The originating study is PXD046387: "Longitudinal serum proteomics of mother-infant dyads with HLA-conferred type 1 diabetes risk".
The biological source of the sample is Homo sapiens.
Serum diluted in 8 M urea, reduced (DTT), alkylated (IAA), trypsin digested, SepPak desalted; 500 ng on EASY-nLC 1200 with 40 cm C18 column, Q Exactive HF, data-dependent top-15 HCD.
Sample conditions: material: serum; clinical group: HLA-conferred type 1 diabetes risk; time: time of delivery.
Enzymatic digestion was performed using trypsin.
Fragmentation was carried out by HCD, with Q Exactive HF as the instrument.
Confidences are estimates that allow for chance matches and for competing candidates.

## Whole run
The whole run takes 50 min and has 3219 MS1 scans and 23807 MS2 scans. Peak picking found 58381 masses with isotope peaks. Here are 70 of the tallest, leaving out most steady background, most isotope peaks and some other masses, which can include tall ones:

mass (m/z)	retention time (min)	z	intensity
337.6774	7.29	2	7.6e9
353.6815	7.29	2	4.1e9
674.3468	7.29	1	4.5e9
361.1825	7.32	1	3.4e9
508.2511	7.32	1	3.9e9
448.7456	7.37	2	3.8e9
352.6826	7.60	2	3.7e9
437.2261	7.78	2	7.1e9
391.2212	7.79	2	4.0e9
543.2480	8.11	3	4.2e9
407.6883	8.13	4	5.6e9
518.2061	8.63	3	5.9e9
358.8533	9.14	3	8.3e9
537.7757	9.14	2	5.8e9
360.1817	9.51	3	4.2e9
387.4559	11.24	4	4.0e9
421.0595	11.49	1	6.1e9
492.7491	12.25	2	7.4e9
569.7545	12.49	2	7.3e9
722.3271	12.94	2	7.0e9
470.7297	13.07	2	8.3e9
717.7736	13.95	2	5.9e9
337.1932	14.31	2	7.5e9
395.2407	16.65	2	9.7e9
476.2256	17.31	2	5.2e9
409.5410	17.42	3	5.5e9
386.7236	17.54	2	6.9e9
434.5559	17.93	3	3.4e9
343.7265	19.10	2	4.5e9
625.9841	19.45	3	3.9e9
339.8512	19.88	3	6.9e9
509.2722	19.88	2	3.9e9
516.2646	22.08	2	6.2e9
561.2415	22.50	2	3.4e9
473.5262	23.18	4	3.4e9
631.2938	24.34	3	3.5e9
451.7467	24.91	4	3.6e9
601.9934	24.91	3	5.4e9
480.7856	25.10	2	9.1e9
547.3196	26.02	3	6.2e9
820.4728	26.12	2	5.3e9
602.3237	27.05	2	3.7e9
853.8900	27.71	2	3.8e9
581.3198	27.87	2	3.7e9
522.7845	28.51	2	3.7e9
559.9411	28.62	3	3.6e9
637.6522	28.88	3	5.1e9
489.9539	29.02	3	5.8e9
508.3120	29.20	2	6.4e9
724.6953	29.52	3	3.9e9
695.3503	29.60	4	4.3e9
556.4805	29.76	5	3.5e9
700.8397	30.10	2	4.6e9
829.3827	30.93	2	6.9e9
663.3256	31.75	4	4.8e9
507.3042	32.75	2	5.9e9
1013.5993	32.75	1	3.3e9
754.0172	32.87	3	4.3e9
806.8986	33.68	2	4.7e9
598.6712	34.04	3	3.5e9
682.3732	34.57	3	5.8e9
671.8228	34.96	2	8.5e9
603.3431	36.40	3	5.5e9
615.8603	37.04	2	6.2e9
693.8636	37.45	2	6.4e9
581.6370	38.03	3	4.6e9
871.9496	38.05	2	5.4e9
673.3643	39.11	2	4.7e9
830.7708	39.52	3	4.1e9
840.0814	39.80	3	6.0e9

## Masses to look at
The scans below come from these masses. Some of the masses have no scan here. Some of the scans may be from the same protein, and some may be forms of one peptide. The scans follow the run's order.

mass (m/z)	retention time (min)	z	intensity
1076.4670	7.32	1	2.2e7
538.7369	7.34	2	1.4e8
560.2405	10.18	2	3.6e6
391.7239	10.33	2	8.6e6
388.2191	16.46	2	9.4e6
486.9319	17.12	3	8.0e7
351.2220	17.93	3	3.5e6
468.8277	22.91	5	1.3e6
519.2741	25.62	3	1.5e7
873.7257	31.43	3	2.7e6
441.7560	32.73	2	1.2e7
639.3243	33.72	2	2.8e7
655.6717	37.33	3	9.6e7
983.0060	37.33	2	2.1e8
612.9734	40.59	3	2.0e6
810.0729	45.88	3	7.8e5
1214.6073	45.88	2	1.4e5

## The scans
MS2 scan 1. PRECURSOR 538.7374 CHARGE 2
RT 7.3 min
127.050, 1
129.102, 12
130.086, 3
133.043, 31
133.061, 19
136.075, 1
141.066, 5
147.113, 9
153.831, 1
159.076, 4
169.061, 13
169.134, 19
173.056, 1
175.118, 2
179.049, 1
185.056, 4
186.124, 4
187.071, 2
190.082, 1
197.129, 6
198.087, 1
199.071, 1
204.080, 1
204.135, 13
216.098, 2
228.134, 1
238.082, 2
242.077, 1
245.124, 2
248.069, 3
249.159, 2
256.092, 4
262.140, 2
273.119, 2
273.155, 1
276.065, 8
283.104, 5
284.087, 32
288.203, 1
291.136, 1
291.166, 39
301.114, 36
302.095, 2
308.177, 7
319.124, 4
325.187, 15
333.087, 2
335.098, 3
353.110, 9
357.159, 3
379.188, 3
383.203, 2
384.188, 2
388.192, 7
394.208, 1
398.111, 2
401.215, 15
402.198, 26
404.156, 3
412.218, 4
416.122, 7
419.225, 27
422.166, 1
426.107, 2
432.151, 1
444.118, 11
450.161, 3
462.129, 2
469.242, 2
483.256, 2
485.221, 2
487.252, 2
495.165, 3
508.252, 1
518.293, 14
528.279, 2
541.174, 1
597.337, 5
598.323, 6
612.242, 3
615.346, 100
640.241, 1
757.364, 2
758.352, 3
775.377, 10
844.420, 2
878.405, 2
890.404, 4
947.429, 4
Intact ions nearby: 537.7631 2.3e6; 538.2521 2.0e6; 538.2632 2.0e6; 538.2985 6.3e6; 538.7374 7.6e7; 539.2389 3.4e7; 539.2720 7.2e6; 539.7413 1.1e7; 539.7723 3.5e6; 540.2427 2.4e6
First choice: EGDC[+57.0215]PVQSGK - 0.99
Protein: Kininogen-1 (KNG1, P01042)
Peaks accounted for:
129.10 → y1-H2O
130.09 → y1-NH3
133.04 → immonium C(cam)
147.11 → y1
159.08 → a2
169.06 → b2-H2O
169.13 → internal PV-CO
173.06 → internal GD
186.12 → y2-H2O
187.07 → b2
197.13 → internal PV
198.09 → internal QS-H2O
204.14 → y2
216.10 → internal QS
228.13 → internal VQ
248.07 → internal DC[+57.0215]-CO
273.12 → internal QSG
273.16 → y3-H2O
276.07 → internal DC[+57.0215]
284.09 → b3-H2O
291.17 → y3
302.10 → b3
308.18 → y6 2+
325.19 → internal PVQ
333.09 → internal GDC[+57.0215]
357.16 → internal C[+57.0215]PV
379.19 → y7-H2O 2+
388.19 → y7 2+
401.22 → y4-H2O
402.20 → y4-NH3
412.22 → internal PVQS
419.23 → y4
444.12 → b4-H2O
462.13 → b4
469.24 → internal PVQSG
485.22 → internal C[+57.0215]PVQ
518.29 → y5
541.17 → b5-H2O
597.34 → y6-H2O
598.32 → y6-NH3
615.35 → y6
640.24 → b6-H2O
757.36 → y7-H2O
758.35 → y7-NH3
775.38 → y7
890.40 → y8
947.43 → y9

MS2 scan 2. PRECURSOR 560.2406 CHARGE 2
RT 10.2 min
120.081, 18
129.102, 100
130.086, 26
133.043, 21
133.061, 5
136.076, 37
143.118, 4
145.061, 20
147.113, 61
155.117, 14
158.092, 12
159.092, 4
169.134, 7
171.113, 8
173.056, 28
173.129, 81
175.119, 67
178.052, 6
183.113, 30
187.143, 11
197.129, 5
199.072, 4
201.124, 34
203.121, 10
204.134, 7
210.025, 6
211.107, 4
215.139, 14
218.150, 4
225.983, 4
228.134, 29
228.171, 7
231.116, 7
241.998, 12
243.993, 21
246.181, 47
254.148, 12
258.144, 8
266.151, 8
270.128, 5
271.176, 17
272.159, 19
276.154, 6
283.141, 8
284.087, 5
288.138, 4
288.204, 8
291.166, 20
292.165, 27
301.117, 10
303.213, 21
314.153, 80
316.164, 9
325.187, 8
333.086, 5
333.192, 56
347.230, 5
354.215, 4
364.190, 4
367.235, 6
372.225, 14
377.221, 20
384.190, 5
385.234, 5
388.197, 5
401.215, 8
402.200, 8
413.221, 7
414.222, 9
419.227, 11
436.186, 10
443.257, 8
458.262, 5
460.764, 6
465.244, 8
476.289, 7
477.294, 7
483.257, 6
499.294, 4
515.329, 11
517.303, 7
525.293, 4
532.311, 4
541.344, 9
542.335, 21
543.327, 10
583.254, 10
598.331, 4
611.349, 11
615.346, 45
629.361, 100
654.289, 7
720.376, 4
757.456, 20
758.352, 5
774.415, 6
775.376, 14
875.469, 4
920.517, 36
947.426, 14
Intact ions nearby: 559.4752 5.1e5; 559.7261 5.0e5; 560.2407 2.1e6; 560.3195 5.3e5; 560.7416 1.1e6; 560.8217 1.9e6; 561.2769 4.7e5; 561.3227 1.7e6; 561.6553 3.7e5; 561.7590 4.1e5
Relative to scan 1, this peptide measures about 43.01 Da heavier. The peaks in common include that scan's y1, y2, y3, y4, y6, y7 and y9.
First choice: [+43.0058]-EGDC[+57.0215]PVQSGK - 0.90
Protein: Kininogen-1 (KNG1, P01042)
Peaks accounted for:
129.10 → y1-H2O
130.09 → y1-NH3
133.04 → immonium C(cam)
145.06 → a1
147.11 → y1
173.06 → b1
204.13 → y2
291.17 → y3
401.22 → y4-H2O
402.20 → y4-NH3
419.23 → y4
615.35 → y6
758.35 → y7-NH3
775.38 → y7
947.43 → y9

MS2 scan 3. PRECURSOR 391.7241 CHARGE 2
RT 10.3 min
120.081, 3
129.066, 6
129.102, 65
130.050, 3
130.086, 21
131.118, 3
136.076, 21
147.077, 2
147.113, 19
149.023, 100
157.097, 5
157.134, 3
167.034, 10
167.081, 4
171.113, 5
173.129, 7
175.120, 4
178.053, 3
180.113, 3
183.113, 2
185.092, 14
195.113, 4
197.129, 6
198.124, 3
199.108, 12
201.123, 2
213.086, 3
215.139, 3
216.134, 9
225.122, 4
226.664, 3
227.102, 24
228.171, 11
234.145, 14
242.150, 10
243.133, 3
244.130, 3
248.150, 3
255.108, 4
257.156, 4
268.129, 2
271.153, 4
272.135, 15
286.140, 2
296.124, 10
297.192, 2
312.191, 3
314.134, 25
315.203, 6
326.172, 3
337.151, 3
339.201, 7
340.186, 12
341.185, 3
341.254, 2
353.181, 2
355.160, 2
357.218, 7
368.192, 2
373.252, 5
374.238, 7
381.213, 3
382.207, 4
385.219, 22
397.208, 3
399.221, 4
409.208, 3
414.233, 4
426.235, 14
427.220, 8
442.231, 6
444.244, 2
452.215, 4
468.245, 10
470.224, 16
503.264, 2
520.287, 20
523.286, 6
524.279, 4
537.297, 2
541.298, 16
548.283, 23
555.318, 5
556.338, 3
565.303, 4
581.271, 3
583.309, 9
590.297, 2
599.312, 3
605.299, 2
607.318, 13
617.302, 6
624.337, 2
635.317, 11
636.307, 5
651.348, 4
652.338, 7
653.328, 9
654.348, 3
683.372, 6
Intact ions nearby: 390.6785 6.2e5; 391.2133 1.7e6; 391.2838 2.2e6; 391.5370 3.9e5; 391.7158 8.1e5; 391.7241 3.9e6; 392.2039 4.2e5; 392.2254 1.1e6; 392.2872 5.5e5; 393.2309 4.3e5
First choice: no confident match

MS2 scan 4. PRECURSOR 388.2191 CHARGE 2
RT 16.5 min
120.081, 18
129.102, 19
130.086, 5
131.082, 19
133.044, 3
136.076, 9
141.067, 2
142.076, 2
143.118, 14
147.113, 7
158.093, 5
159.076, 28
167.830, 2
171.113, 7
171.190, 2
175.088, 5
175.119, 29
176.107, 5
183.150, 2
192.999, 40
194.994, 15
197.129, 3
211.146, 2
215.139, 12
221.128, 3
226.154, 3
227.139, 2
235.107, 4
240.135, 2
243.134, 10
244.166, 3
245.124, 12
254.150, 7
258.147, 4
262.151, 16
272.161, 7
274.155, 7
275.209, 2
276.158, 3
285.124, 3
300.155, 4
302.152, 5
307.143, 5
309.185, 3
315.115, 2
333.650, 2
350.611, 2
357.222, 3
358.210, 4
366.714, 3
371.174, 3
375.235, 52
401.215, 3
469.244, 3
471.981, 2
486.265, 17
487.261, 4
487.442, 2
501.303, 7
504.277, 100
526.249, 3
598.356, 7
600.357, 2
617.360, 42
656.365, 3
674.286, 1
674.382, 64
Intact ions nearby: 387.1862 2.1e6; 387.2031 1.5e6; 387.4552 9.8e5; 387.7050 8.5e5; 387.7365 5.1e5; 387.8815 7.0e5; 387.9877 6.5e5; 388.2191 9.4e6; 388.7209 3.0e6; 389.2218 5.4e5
First choice: TGLELSR - 0.99
Protein: Phospholipid transfer protein (PLTP, P55058)
Peaks accounted for:
131.08 → a2
141.07 → b2-H2O
143.12 → internal GL-CO
158.09 → y1-NH3
159.08 → b2
171.11 → internal GL
175.12 → y1
215.14 → internal LE-CO
243.13 → internal LE
244.17 → a3
245.12 → y2-NH3
254.15 → b3-H2O
262.15 → y2
272.16 → b3
300.16 → internal GLE
309.19 → y5 2+
357.22 → y3-H2O
358.21 → y3-NH3
375.24 → y3
486.27 → y4-H2O
504.28 → y4
617.36 → y5
674.38 → y6

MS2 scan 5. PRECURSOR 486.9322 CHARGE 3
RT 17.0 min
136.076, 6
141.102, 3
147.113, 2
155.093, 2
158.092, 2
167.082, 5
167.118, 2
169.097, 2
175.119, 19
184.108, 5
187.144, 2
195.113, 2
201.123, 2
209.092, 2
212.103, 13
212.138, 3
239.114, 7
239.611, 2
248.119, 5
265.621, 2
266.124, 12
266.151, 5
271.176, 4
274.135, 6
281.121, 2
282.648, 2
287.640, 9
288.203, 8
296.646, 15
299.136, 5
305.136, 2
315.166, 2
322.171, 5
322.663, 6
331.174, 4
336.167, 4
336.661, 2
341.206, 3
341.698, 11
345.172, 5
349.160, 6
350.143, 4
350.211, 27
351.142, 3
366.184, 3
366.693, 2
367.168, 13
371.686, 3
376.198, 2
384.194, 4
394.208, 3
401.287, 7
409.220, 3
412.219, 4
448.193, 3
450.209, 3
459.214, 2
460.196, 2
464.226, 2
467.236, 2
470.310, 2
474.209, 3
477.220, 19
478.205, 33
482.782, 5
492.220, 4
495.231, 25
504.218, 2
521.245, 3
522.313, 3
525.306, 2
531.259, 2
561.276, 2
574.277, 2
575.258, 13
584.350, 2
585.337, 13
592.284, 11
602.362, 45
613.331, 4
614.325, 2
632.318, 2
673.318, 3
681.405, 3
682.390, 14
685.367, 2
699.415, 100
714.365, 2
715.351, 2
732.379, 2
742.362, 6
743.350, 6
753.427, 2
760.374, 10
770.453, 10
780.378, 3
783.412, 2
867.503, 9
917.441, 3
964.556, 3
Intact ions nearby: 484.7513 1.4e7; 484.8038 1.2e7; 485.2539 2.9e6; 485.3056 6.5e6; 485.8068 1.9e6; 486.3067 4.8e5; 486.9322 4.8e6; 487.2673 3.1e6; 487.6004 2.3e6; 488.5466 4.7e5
First choice: QTHQPPAPNSLIR - 0.99
Protein: Complement C1q subcomponent subunit C (C1QC, P02747)
Peaks accounted for:
141.10 → internal PA-CO
158.09 → y1-NH3
167.12 → internal PP-CO
169.10 → internal PA
175.12 → y1
195.11 → internal PP
201.12 → internal SL
212.10 → b2-H2O
239.11 → b4-H2O 2+
248.12 → b4 2+
266.12 → internal HQ
266.15 → internal PPA
271.18 → y2-NH3
287.64 → b5-H2O 2+
288.20 → y2
296.65 → b5 2+
299.14 → internal PNS
315.17 → internal NSL
336.17 → b6-H2O 2+
336.66 → b6-NH3 2+
341.21 → y6-H2O 2+
341.70 → y6-NH3 2+
345.17 → b6 2+
349.16 → b3-H2O
350.14 → b3-NH3
350.21 → y6 2+
367.17 → b3
371.69 → b7-H2O 2+
394.21 → internal QPPA
401.29 → y3
412.22 → internal PNSL
464.23 → internal THQP
467.24 → a4
470.31 → y4-H2O
477.22 → b4-H2O
478.21 → b4-NH3
482.78 → y9 2+
495.23 → b4
521.25 → b10-NH3 2+
525.31 → internal PNSLI
574.28 → b5-H2O
575.26 → b5-NH3
584.35 → y5-H2O
585.34 → y5-NH3
592.28 → b5
602.36 → y5
681.41 → y6-H2O
682.39 → y6-NH3
699.42 → y6
732.38 → a7
742.36 → b7-H2O
743.35 → b7-NH3
753.43 → y7-NH3
760.37 → b7
770.45 → y7
867.50 → y8
964.56 → y9

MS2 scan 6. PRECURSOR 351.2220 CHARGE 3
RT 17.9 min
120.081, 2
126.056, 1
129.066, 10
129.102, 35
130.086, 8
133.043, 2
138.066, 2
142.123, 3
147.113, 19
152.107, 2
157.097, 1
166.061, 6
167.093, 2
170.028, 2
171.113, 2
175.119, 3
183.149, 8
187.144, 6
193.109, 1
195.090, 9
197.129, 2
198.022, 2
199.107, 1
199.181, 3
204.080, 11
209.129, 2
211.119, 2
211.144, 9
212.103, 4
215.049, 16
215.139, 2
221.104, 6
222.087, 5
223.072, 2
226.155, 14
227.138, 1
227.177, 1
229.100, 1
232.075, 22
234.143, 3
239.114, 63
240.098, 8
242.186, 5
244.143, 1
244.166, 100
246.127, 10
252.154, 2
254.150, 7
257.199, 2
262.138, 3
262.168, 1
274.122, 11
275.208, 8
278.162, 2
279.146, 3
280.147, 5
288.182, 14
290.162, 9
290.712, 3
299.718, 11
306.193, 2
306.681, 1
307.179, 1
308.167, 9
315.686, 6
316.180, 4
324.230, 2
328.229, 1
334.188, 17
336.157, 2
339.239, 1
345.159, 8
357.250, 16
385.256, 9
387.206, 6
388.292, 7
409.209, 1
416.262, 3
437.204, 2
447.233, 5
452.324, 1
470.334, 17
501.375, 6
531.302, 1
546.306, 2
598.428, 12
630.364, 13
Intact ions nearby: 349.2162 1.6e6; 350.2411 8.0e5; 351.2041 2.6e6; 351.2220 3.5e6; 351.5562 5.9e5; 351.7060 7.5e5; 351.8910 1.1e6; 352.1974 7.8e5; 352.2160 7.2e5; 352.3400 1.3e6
First choice: [-18.0106]-EQLTPLIKK - 0.35
Protein: Apolipoprotein A-II (APOA2, P02652), if the peptide is right
Peaks accounted for:
129.10 → y1-H2O
130.09 → y1-NH3
147.11 → y1
212.10 → a2
222.09 → b2-H2O
223.07 → b2-NH3
240.10 → b2
257.20 → y2-H2O
275.21 → y2
299.72 → y5 2+
336.16 → b3-NH3
388.29 → y3
437.20 → b4-NH3
501.38 → y4
598.43 → y5

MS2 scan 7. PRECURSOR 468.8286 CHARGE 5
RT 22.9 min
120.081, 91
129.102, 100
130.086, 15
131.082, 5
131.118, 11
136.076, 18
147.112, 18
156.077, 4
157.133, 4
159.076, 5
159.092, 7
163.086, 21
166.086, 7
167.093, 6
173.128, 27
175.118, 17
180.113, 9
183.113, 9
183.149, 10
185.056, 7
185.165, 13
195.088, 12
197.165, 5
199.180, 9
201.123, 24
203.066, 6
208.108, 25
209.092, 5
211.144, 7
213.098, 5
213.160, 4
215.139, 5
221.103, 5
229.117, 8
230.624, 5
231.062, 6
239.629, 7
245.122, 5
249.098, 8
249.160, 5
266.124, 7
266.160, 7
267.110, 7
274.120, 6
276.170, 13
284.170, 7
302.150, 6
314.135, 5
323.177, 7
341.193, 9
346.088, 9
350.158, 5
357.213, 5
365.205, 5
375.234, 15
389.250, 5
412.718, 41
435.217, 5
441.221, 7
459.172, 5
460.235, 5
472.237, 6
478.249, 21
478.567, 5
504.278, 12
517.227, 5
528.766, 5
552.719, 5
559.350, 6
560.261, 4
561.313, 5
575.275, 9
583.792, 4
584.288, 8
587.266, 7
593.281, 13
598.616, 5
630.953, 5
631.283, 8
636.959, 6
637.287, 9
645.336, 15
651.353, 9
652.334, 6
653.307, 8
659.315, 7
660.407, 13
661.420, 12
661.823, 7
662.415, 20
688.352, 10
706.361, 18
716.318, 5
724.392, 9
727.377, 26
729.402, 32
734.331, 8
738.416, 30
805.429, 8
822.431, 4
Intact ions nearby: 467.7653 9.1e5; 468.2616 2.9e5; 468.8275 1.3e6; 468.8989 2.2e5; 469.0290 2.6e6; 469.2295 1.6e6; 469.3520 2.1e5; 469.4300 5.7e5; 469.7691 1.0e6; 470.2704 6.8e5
First choice: unidentified

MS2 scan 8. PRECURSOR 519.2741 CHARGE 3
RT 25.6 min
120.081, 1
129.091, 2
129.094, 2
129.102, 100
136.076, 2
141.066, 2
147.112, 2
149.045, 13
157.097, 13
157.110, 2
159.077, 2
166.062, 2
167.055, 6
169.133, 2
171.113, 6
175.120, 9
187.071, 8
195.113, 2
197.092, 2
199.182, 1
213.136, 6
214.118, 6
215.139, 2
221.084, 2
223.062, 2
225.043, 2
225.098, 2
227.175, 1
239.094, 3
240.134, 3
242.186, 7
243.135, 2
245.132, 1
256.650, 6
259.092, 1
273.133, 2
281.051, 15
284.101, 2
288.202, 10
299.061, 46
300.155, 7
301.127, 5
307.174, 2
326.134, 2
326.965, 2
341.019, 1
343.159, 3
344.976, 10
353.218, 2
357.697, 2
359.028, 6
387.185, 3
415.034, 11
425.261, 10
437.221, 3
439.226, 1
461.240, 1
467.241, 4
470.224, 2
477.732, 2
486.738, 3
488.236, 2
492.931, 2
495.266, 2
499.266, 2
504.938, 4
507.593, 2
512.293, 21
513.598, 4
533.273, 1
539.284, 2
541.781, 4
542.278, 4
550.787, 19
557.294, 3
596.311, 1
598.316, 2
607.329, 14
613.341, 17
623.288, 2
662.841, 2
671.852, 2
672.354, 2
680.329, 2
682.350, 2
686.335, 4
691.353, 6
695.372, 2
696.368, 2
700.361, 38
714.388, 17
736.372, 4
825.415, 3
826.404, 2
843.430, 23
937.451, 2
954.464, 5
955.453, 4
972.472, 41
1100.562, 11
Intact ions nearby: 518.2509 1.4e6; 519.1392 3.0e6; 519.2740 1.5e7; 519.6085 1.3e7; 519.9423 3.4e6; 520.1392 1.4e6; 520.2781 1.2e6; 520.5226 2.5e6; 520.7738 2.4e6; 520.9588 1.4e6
First choice: [+43.0058]-IGEIKEETTSHLR - 0.90
Protein: a variant or close relative of Kininogen-1 (KNG1, P01042)
Peaks accounted for:
129.10 → a1
157.10 → b1
157.11 → y1-H2O
159.08 → internal GE-CO
175.12 → y1
187.07 → internal GE
213.14 → y3 2+
214.12 → b2
215.14 → internal EI-CO
225.10 → internal SH
242.19 → internal IK
243.14 → internal EI
256.65 → y4 2+
259.09 → internal EE
288.20 → y2
300.16 → internal GEI
307.17 → y5 2+
343.16 → b3
357.70 → y6 2+
387.19 → internal KEE
425.26 → y3
439.23 → internal TSHL
467.24 → y12 3+
477.73 → y8-H2O 2+
486.74 → y8 2+
488.24 → internal KEET
495.27 → y4-NH3
512.29 → y4
513.60 → p-NH3 3+
541.78 → y9-H2O 2+
542.28 → y9-NH3 2+
550.79 → y9 2+
596.31 → y5-NH3
607.33 → y10 2+
613.34 → y5
662.84 → y11-H2O 2+
671.85 → y11 2+
672.35 → y11 2+ iso1
682.35 → b12-H2O 2+
691.35 → b12 2+
695.37 → b6-H2O
700.36 → y12 2+
714.39 → y6
826.40 → y7-NH3
843.43 → y7
954.46 → y8-H2O
955.45 → y8-NH3
972.47 → y8
1100.56 → y9

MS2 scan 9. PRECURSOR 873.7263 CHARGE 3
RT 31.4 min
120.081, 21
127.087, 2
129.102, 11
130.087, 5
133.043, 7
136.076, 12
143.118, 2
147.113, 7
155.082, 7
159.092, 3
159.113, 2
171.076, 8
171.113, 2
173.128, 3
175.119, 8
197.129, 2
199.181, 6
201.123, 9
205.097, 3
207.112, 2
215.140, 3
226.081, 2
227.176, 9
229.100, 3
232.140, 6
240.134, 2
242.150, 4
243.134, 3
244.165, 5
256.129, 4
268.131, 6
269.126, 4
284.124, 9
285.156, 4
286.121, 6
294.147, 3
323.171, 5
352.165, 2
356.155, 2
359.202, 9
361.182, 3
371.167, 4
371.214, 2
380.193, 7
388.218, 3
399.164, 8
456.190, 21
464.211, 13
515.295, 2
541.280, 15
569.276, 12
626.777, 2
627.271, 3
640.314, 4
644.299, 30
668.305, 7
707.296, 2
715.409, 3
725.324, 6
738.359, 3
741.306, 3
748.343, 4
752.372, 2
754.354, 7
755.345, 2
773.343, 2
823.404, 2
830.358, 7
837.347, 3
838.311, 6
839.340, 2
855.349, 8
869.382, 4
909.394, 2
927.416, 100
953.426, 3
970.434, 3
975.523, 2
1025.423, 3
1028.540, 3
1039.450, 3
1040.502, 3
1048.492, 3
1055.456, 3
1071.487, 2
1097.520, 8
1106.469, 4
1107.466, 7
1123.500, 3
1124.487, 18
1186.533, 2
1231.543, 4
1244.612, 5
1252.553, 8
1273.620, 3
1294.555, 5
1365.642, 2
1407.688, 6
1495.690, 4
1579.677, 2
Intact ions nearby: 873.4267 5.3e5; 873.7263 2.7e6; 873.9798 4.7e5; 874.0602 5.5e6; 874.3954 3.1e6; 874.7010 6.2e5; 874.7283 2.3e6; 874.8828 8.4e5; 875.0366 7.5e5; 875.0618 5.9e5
First choice: NGPMGPPGM[+31.9898]PGVP[+15.9949]GPMGIPGEPGEEGR - 0.25; NGPMGPPGM[+31.9898]PGVPGPM[+15.9949]GIPGEPGEEGR - 0.05
Too few site-determining ions to place the modification firmly.
Protein: Complement C1q subcomponent subunit C (C1QC, P02747), if the peptide is right
Peaks accounted for, taking the likeliest candidate:
175.12 → y1
232.14 → y2
268.13 → internal P[+15.9949]GP
269.13 → b3
284.12 → internal PGE
286.12 → internal GPM
361.18 → y3
456.19 → internal P[+15.9949]GPMG
464.21 → y9 2+
569.28 → internal P[+15.9949]GPMGI
627.27 → y6-NH3
644.30 → y6
748.34 → y15 2+
773.34 → y7
830.36 → y8
927.42 → y9
1025.42 → b11
1040.50 → y10
1097.52 → y11
1106.47 → b12-H2O
1107.47 → b12-NH3
1124.49 → b12
1294.56 → b14
1495.69 → y15
1579.68 → b17

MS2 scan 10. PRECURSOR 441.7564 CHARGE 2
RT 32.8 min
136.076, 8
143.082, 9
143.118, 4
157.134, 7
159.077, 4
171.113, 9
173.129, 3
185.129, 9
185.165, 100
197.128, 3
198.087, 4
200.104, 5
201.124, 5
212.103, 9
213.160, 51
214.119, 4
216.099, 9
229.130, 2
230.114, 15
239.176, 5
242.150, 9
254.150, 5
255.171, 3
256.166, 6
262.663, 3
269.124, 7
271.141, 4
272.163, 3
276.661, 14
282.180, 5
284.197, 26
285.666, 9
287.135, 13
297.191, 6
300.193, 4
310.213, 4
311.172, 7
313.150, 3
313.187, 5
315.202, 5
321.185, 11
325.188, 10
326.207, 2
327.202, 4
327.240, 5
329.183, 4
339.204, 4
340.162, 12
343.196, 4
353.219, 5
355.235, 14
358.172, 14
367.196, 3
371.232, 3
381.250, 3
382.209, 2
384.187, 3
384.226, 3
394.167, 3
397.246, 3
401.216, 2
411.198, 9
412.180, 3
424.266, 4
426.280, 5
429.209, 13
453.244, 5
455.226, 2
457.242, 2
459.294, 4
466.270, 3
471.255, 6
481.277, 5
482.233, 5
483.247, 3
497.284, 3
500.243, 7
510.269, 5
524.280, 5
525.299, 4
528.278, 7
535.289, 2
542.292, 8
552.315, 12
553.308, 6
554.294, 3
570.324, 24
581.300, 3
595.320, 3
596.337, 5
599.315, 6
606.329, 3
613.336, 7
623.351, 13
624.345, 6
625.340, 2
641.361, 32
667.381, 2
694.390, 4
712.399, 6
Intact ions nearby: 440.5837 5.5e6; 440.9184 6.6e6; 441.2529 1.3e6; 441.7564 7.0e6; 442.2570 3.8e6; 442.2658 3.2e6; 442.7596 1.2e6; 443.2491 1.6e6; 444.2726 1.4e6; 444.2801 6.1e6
First choice: no confident match

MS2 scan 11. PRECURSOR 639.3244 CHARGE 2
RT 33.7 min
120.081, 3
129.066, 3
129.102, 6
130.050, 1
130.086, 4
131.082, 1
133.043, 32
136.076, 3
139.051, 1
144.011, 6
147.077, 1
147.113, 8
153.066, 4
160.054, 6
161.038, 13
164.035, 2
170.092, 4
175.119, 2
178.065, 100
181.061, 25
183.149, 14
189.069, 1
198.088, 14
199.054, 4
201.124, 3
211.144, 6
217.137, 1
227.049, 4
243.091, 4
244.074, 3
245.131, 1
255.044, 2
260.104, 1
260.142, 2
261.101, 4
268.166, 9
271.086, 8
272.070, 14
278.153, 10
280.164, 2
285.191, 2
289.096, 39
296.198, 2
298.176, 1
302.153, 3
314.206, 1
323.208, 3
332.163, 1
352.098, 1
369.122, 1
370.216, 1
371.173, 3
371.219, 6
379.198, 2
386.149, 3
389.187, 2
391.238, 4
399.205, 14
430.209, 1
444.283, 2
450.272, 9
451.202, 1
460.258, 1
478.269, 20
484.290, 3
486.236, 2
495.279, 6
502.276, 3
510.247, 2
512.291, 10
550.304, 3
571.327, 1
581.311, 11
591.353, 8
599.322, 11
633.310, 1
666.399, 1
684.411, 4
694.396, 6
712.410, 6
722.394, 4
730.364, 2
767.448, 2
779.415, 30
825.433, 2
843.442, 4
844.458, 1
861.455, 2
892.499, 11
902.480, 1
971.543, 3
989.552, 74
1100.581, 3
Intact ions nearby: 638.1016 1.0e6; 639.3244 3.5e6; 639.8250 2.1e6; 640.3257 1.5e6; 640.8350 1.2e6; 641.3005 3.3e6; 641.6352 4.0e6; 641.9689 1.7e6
First choice: C[+57.0215]QPLGMISLMK - 0.99
Protein: Kininogen-1 (KNG1, P01042)
Peaks accounted for:
129.10 → y1-H2O
130.09 → y1-NH3
133.04 → a1
147.11 → y1
183.15 → internal PL-CO
189.07 → internal GM
201.12 → internal IS
211.14 → internal PL
217.14 → internal MI-CO
245.13 → internal MI
260.14 → y2-H2O
261.10 → a2
268.17 → internal PLG
271.09 → b2-H2O
272.07 → b2-NH3
278.15 → y2
289.10 → b2
296.20 → internal ISL-H2O
302.15 → internal LGM
314.21 → internal ISL
332.16 → internal MIS
369.12 → b3-NH3
386.15 → b3
389.19 → internal GMIS
391.24 → y3
399.21 → internal PLGM
460.26 → y4-H2O
478.27 → y4
495.28 → y9 2+
512.29 → internal PLGMI
550.30 → y10-H2O 2+
591.35 → y5
599.32 → internal PLGMIS
722.39 → y6
779.42 → y7
892.50 → y8
971.54 → y9-H2O
989.55 → y9
1100.58 → y10-NH3

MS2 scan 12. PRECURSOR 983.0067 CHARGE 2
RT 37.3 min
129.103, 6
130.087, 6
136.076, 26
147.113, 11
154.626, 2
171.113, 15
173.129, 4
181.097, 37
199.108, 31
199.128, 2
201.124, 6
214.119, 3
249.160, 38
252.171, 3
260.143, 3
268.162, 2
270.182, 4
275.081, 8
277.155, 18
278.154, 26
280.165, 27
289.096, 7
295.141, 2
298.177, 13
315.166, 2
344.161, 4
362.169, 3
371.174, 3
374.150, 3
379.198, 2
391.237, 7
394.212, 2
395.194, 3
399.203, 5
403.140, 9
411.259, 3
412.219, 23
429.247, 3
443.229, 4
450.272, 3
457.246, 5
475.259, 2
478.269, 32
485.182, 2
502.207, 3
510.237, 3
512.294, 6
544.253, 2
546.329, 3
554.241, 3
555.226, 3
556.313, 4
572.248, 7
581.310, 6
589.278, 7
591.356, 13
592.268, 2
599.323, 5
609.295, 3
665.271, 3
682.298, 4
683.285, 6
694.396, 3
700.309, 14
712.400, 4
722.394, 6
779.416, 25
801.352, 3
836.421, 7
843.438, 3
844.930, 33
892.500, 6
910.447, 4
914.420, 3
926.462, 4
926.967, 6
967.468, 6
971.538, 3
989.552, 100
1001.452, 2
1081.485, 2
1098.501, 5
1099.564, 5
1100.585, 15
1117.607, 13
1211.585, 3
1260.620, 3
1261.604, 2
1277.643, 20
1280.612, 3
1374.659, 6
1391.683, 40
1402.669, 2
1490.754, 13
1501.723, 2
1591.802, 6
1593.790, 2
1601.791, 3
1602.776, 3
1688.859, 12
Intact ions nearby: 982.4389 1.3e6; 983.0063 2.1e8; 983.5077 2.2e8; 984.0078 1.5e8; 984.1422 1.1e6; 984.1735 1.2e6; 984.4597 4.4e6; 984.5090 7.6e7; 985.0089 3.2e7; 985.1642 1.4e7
Against scan 11, this peptide measures about 687.36 Da heavier. Recurring here: scan 11's y2, y3, y4, y5, y6, y7, y8 and y9.
First choice: IYPTVNC[+57.0215]QPLGMISLMK - 0.99
Protein: Kininogen-1 (KNG1, P01042)
Peaks accounted for:
129.10 → y1-H2O
130.09 → y1-NH3
136.08 → immonium Y
147.11 → y1
171.11 → internal LG
173.13 → internal TV-CO
181.10 → internal PT-H2O
199.11 → internal PT
201.12 → internal TV
214.12 → internal VN
249.16 → a2
260.14 → y2-H2O
275.08 → internal NC[+57.0215]
277.16 → b2
278.15 → y2
280.17 → internal PTV-H2O
289.10 → internal C[+57.0215]Q
298.18 → internal PTV
315.17 → internal TVN
344.16 → internal YPT-H2O
362.17 → internal YPT
374.15 → internal VNC[+57.0215]
391.24 → y3
399.20 → internal PLGM
403.14 → internal NC[+57.0215]Q
412.22 → internal PTVN
457.25 → b4-H2O
475.26 → b4
478.27 → y4
502.21 → internal VNC[+57.0215]Q
512.29 → internal PLGMI
556.31 → b5-H2O
572.25 → internal PTVNC[+57.0215]
591.36 → y5
599.32 → internal PLGMIS
700.31 → internal PTVNC[+57.0215]Q
722.39 → y6
779.42 → y7
836.42 → y15-NH3 2+
844.93 → y15 2+
892.50 → y8
926.46 → y16 2+
926.97 → y16 2+ iso1
971.54 → y9-H2O
989.55 → y9
1100.59 → y10-NH3
1117.61 → y10
1260.62 → y11-NH3
1277.64 → y11
1374.66 → b12
1391.68 → y12
1490.75 → y13
1591.80 → y14
1688.86 → y15

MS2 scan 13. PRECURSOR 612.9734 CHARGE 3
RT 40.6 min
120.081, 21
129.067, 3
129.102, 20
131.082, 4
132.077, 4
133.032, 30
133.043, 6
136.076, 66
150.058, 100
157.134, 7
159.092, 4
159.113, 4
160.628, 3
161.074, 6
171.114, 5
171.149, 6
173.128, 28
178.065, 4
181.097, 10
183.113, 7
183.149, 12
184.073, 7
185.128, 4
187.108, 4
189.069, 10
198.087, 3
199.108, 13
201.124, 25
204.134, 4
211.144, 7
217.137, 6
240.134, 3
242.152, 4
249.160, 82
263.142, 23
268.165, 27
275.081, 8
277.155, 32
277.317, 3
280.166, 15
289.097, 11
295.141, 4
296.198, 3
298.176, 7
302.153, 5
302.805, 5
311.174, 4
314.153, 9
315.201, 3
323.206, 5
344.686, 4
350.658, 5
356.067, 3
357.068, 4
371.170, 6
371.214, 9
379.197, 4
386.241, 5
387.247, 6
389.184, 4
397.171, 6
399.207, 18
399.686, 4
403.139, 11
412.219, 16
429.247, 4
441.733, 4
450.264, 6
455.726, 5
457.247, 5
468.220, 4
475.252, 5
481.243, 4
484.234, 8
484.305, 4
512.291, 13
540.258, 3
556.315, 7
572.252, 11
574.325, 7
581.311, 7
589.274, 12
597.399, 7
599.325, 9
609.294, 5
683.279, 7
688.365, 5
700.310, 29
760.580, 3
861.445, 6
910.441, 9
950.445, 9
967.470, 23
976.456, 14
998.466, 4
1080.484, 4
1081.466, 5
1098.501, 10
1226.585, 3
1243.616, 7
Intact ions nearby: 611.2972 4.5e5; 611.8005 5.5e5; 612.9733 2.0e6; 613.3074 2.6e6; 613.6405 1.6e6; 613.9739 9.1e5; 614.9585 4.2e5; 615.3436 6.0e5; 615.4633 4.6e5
Against scan 12, the neutral mass is about 128.10 Da lighter. Recurring here: that scan's b2 and b4. Moved by the same mass: scan 12's y2 to 150.06 (y1 here), y3 to 263.14 (y2 here), y9 to 861.45 (y8 here).
First choice: IYPTVNC[+57.0215]QPLGMISLM - 0.99
Protein: Kininogen-1 (KNG1, P01042)
Peaks accounted for:
133.04 → immonium C(cam)
136.08 → immonium Y
150.06 → y1
249.16 → a2
263.14 → y2
268.17 → internal PLG
277.16 → b2
280.17 → internal PTV-H2O
298.18 → internal PTV
302.15 → internal LGM
389.18 → internal GMIS
399.21 → internal PLGM
403.14 → internal NC[+57.0215]Q
412.22 → internal PTVN
457.25 → b4-H2O
475.25 → b4
512.29 → internal PLGMI
556.32 → b5-H2O
572.25 → internal PTVNC[+57.0215]
574.33 → b5
599.33 → internal PLGMIS
688.37 → b6
700.31 → internal PTVNC[+57.0215]Q
861.45 → y8
976.46 → b8
1226.59 → b11-NH3
1243.62 → b11

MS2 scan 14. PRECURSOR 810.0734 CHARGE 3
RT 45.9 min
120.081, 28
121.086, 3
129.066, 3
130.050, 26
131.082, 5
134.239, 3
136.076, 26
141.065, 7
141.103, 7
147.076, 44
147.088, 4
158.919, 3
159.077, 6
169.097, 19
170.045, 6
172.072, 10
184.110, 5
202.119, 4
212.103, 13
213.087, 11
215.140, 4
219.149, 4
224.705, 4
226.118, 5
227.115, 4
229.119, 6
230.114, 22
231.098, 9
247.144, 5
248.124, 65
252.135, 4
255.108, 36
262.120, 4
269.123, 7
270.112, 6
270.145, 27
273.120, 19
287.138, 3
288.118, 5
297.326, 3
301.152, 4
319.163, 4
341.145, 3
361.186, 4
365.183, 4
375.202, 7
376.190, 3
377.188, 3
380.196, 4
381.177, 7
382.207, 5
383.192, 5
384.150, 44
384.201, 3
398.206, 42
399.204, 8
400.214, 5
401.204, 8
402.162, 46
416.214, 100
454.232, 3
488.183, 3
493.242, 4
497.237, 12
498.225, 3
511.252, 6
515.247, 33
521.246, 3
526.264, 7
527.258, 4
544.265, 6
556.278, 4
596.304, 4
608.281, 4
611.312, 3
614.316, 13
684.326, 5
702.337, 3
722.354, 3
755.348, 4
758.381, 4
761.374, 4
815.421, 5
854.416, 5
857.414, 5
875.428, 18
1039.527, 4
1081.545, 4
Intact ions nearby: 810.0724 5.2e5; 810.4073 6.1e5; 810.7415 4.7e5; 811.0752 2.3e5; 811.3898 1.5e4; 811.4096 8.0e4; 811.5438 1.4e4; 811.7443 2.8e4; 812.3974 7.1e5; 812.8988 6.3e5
First choice: [+43.0058]-AGTELVNFLSYFVELGTQPATQ - 0.90
Protein: Apolipoprotein A-II (APOA2, P02652)
Peaks accounted for:
120.08 → immonium F
121.09 → immonium F iso1
129.07 → y1-H2O
130.05 → y1-NH3
131.08 → internal GT-CO
136.08 → immonium Y
141.07 → internal GT-H2O
141.10 → internal PA-CO
147.08 → y1
159.08 → internal GT
169.10 → internal PA
172.07 → b2
219.15 → internal FV-CO
226.12 → internal QP
229.12 → internal VE
230.11 → y2-H2O
231.10 → y2-NH3
247.14 → internal FV
248.12 → y2
252.14 → internal PAT-H2O
255.11 → b3-H2O
262.12 → internal NF
270.15 → internal PAT
273.12 → b3
288.12 → internal GTE
301.15 → y3-H2O
319.16 → y3
361.19 → internal VNF
375.20 → internal NFL
376.19 → internal FVE
384.15 → b4-H2O
398.21 → y4-H2O
401.20 → internal GTEL
402.16 → b4
416.21 → y4
497.24 → b5-H2O
511.25 → internal FLSY
515.25 → b5
526.26 → y5-H2O
596.30 → b6-H2O
614.32 → b6
684.33 → y7-H2O
702.34 → y7
815.42 → y8
857.41 → b8-H2O
875.43 → b8

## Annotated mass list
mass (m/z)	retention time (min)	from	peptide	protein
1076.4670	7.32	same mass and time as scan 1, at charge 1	EGDC[+57.0215]PVQSGK	KNG1
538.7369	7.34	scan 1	EGDC[+57.0215]PVQSGK	KNG1
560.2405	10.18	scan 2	[+43.0058]-EGDC[+57.0215]PVQSGK	KNG1
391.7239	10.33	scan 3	unknown	-
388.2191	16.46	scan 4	TGLELSR	PLTP
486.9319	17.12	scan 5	QTHQPPAPNSLIR	C1QC
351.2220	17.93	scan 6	[-18.0106]-EQLTPLIKK (only a guess)	APOA2, if the peptide is right
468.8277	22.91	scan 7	unknown	-
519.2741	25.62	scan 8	[+43.0058]-IGEIKEETTSHLR	a variant or close relative of KNG1
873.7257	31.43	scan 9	NGPMGPPGM[+31.9898]PGVP[+15.9949]GPMGIPGEPGEEGR (only a guess)	C1QC, if the peptide is right
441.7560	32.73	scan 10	unknown	-
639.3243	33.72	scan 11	C[+57.0215]QPLGMISLMK	KNG1
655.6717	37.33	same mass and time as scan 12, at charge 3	IYPTVNC[+57.0215]QPLGMISLMK	KNG1
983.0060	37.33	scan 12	IYPTVNC[+57.0215]QPLGMISLMK	KNG1
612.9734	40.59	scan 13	IYPTVNC[+57.0215]QPLGMISLM	KNG1
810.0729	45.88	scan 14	[+43.0058]-AGTELVNFLSYFVELGTQPATQ	APOA2
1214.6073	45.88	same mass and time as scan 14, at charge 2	[+43.0058]-AGTELVNFLSYFVELGTQPATQ	APOA2

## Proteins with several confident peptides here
- Scans 1, 2, 8, 11, 12 and 13: 5 peptides of Kininogen-1 (KNG1, P01042) or of its close relatives.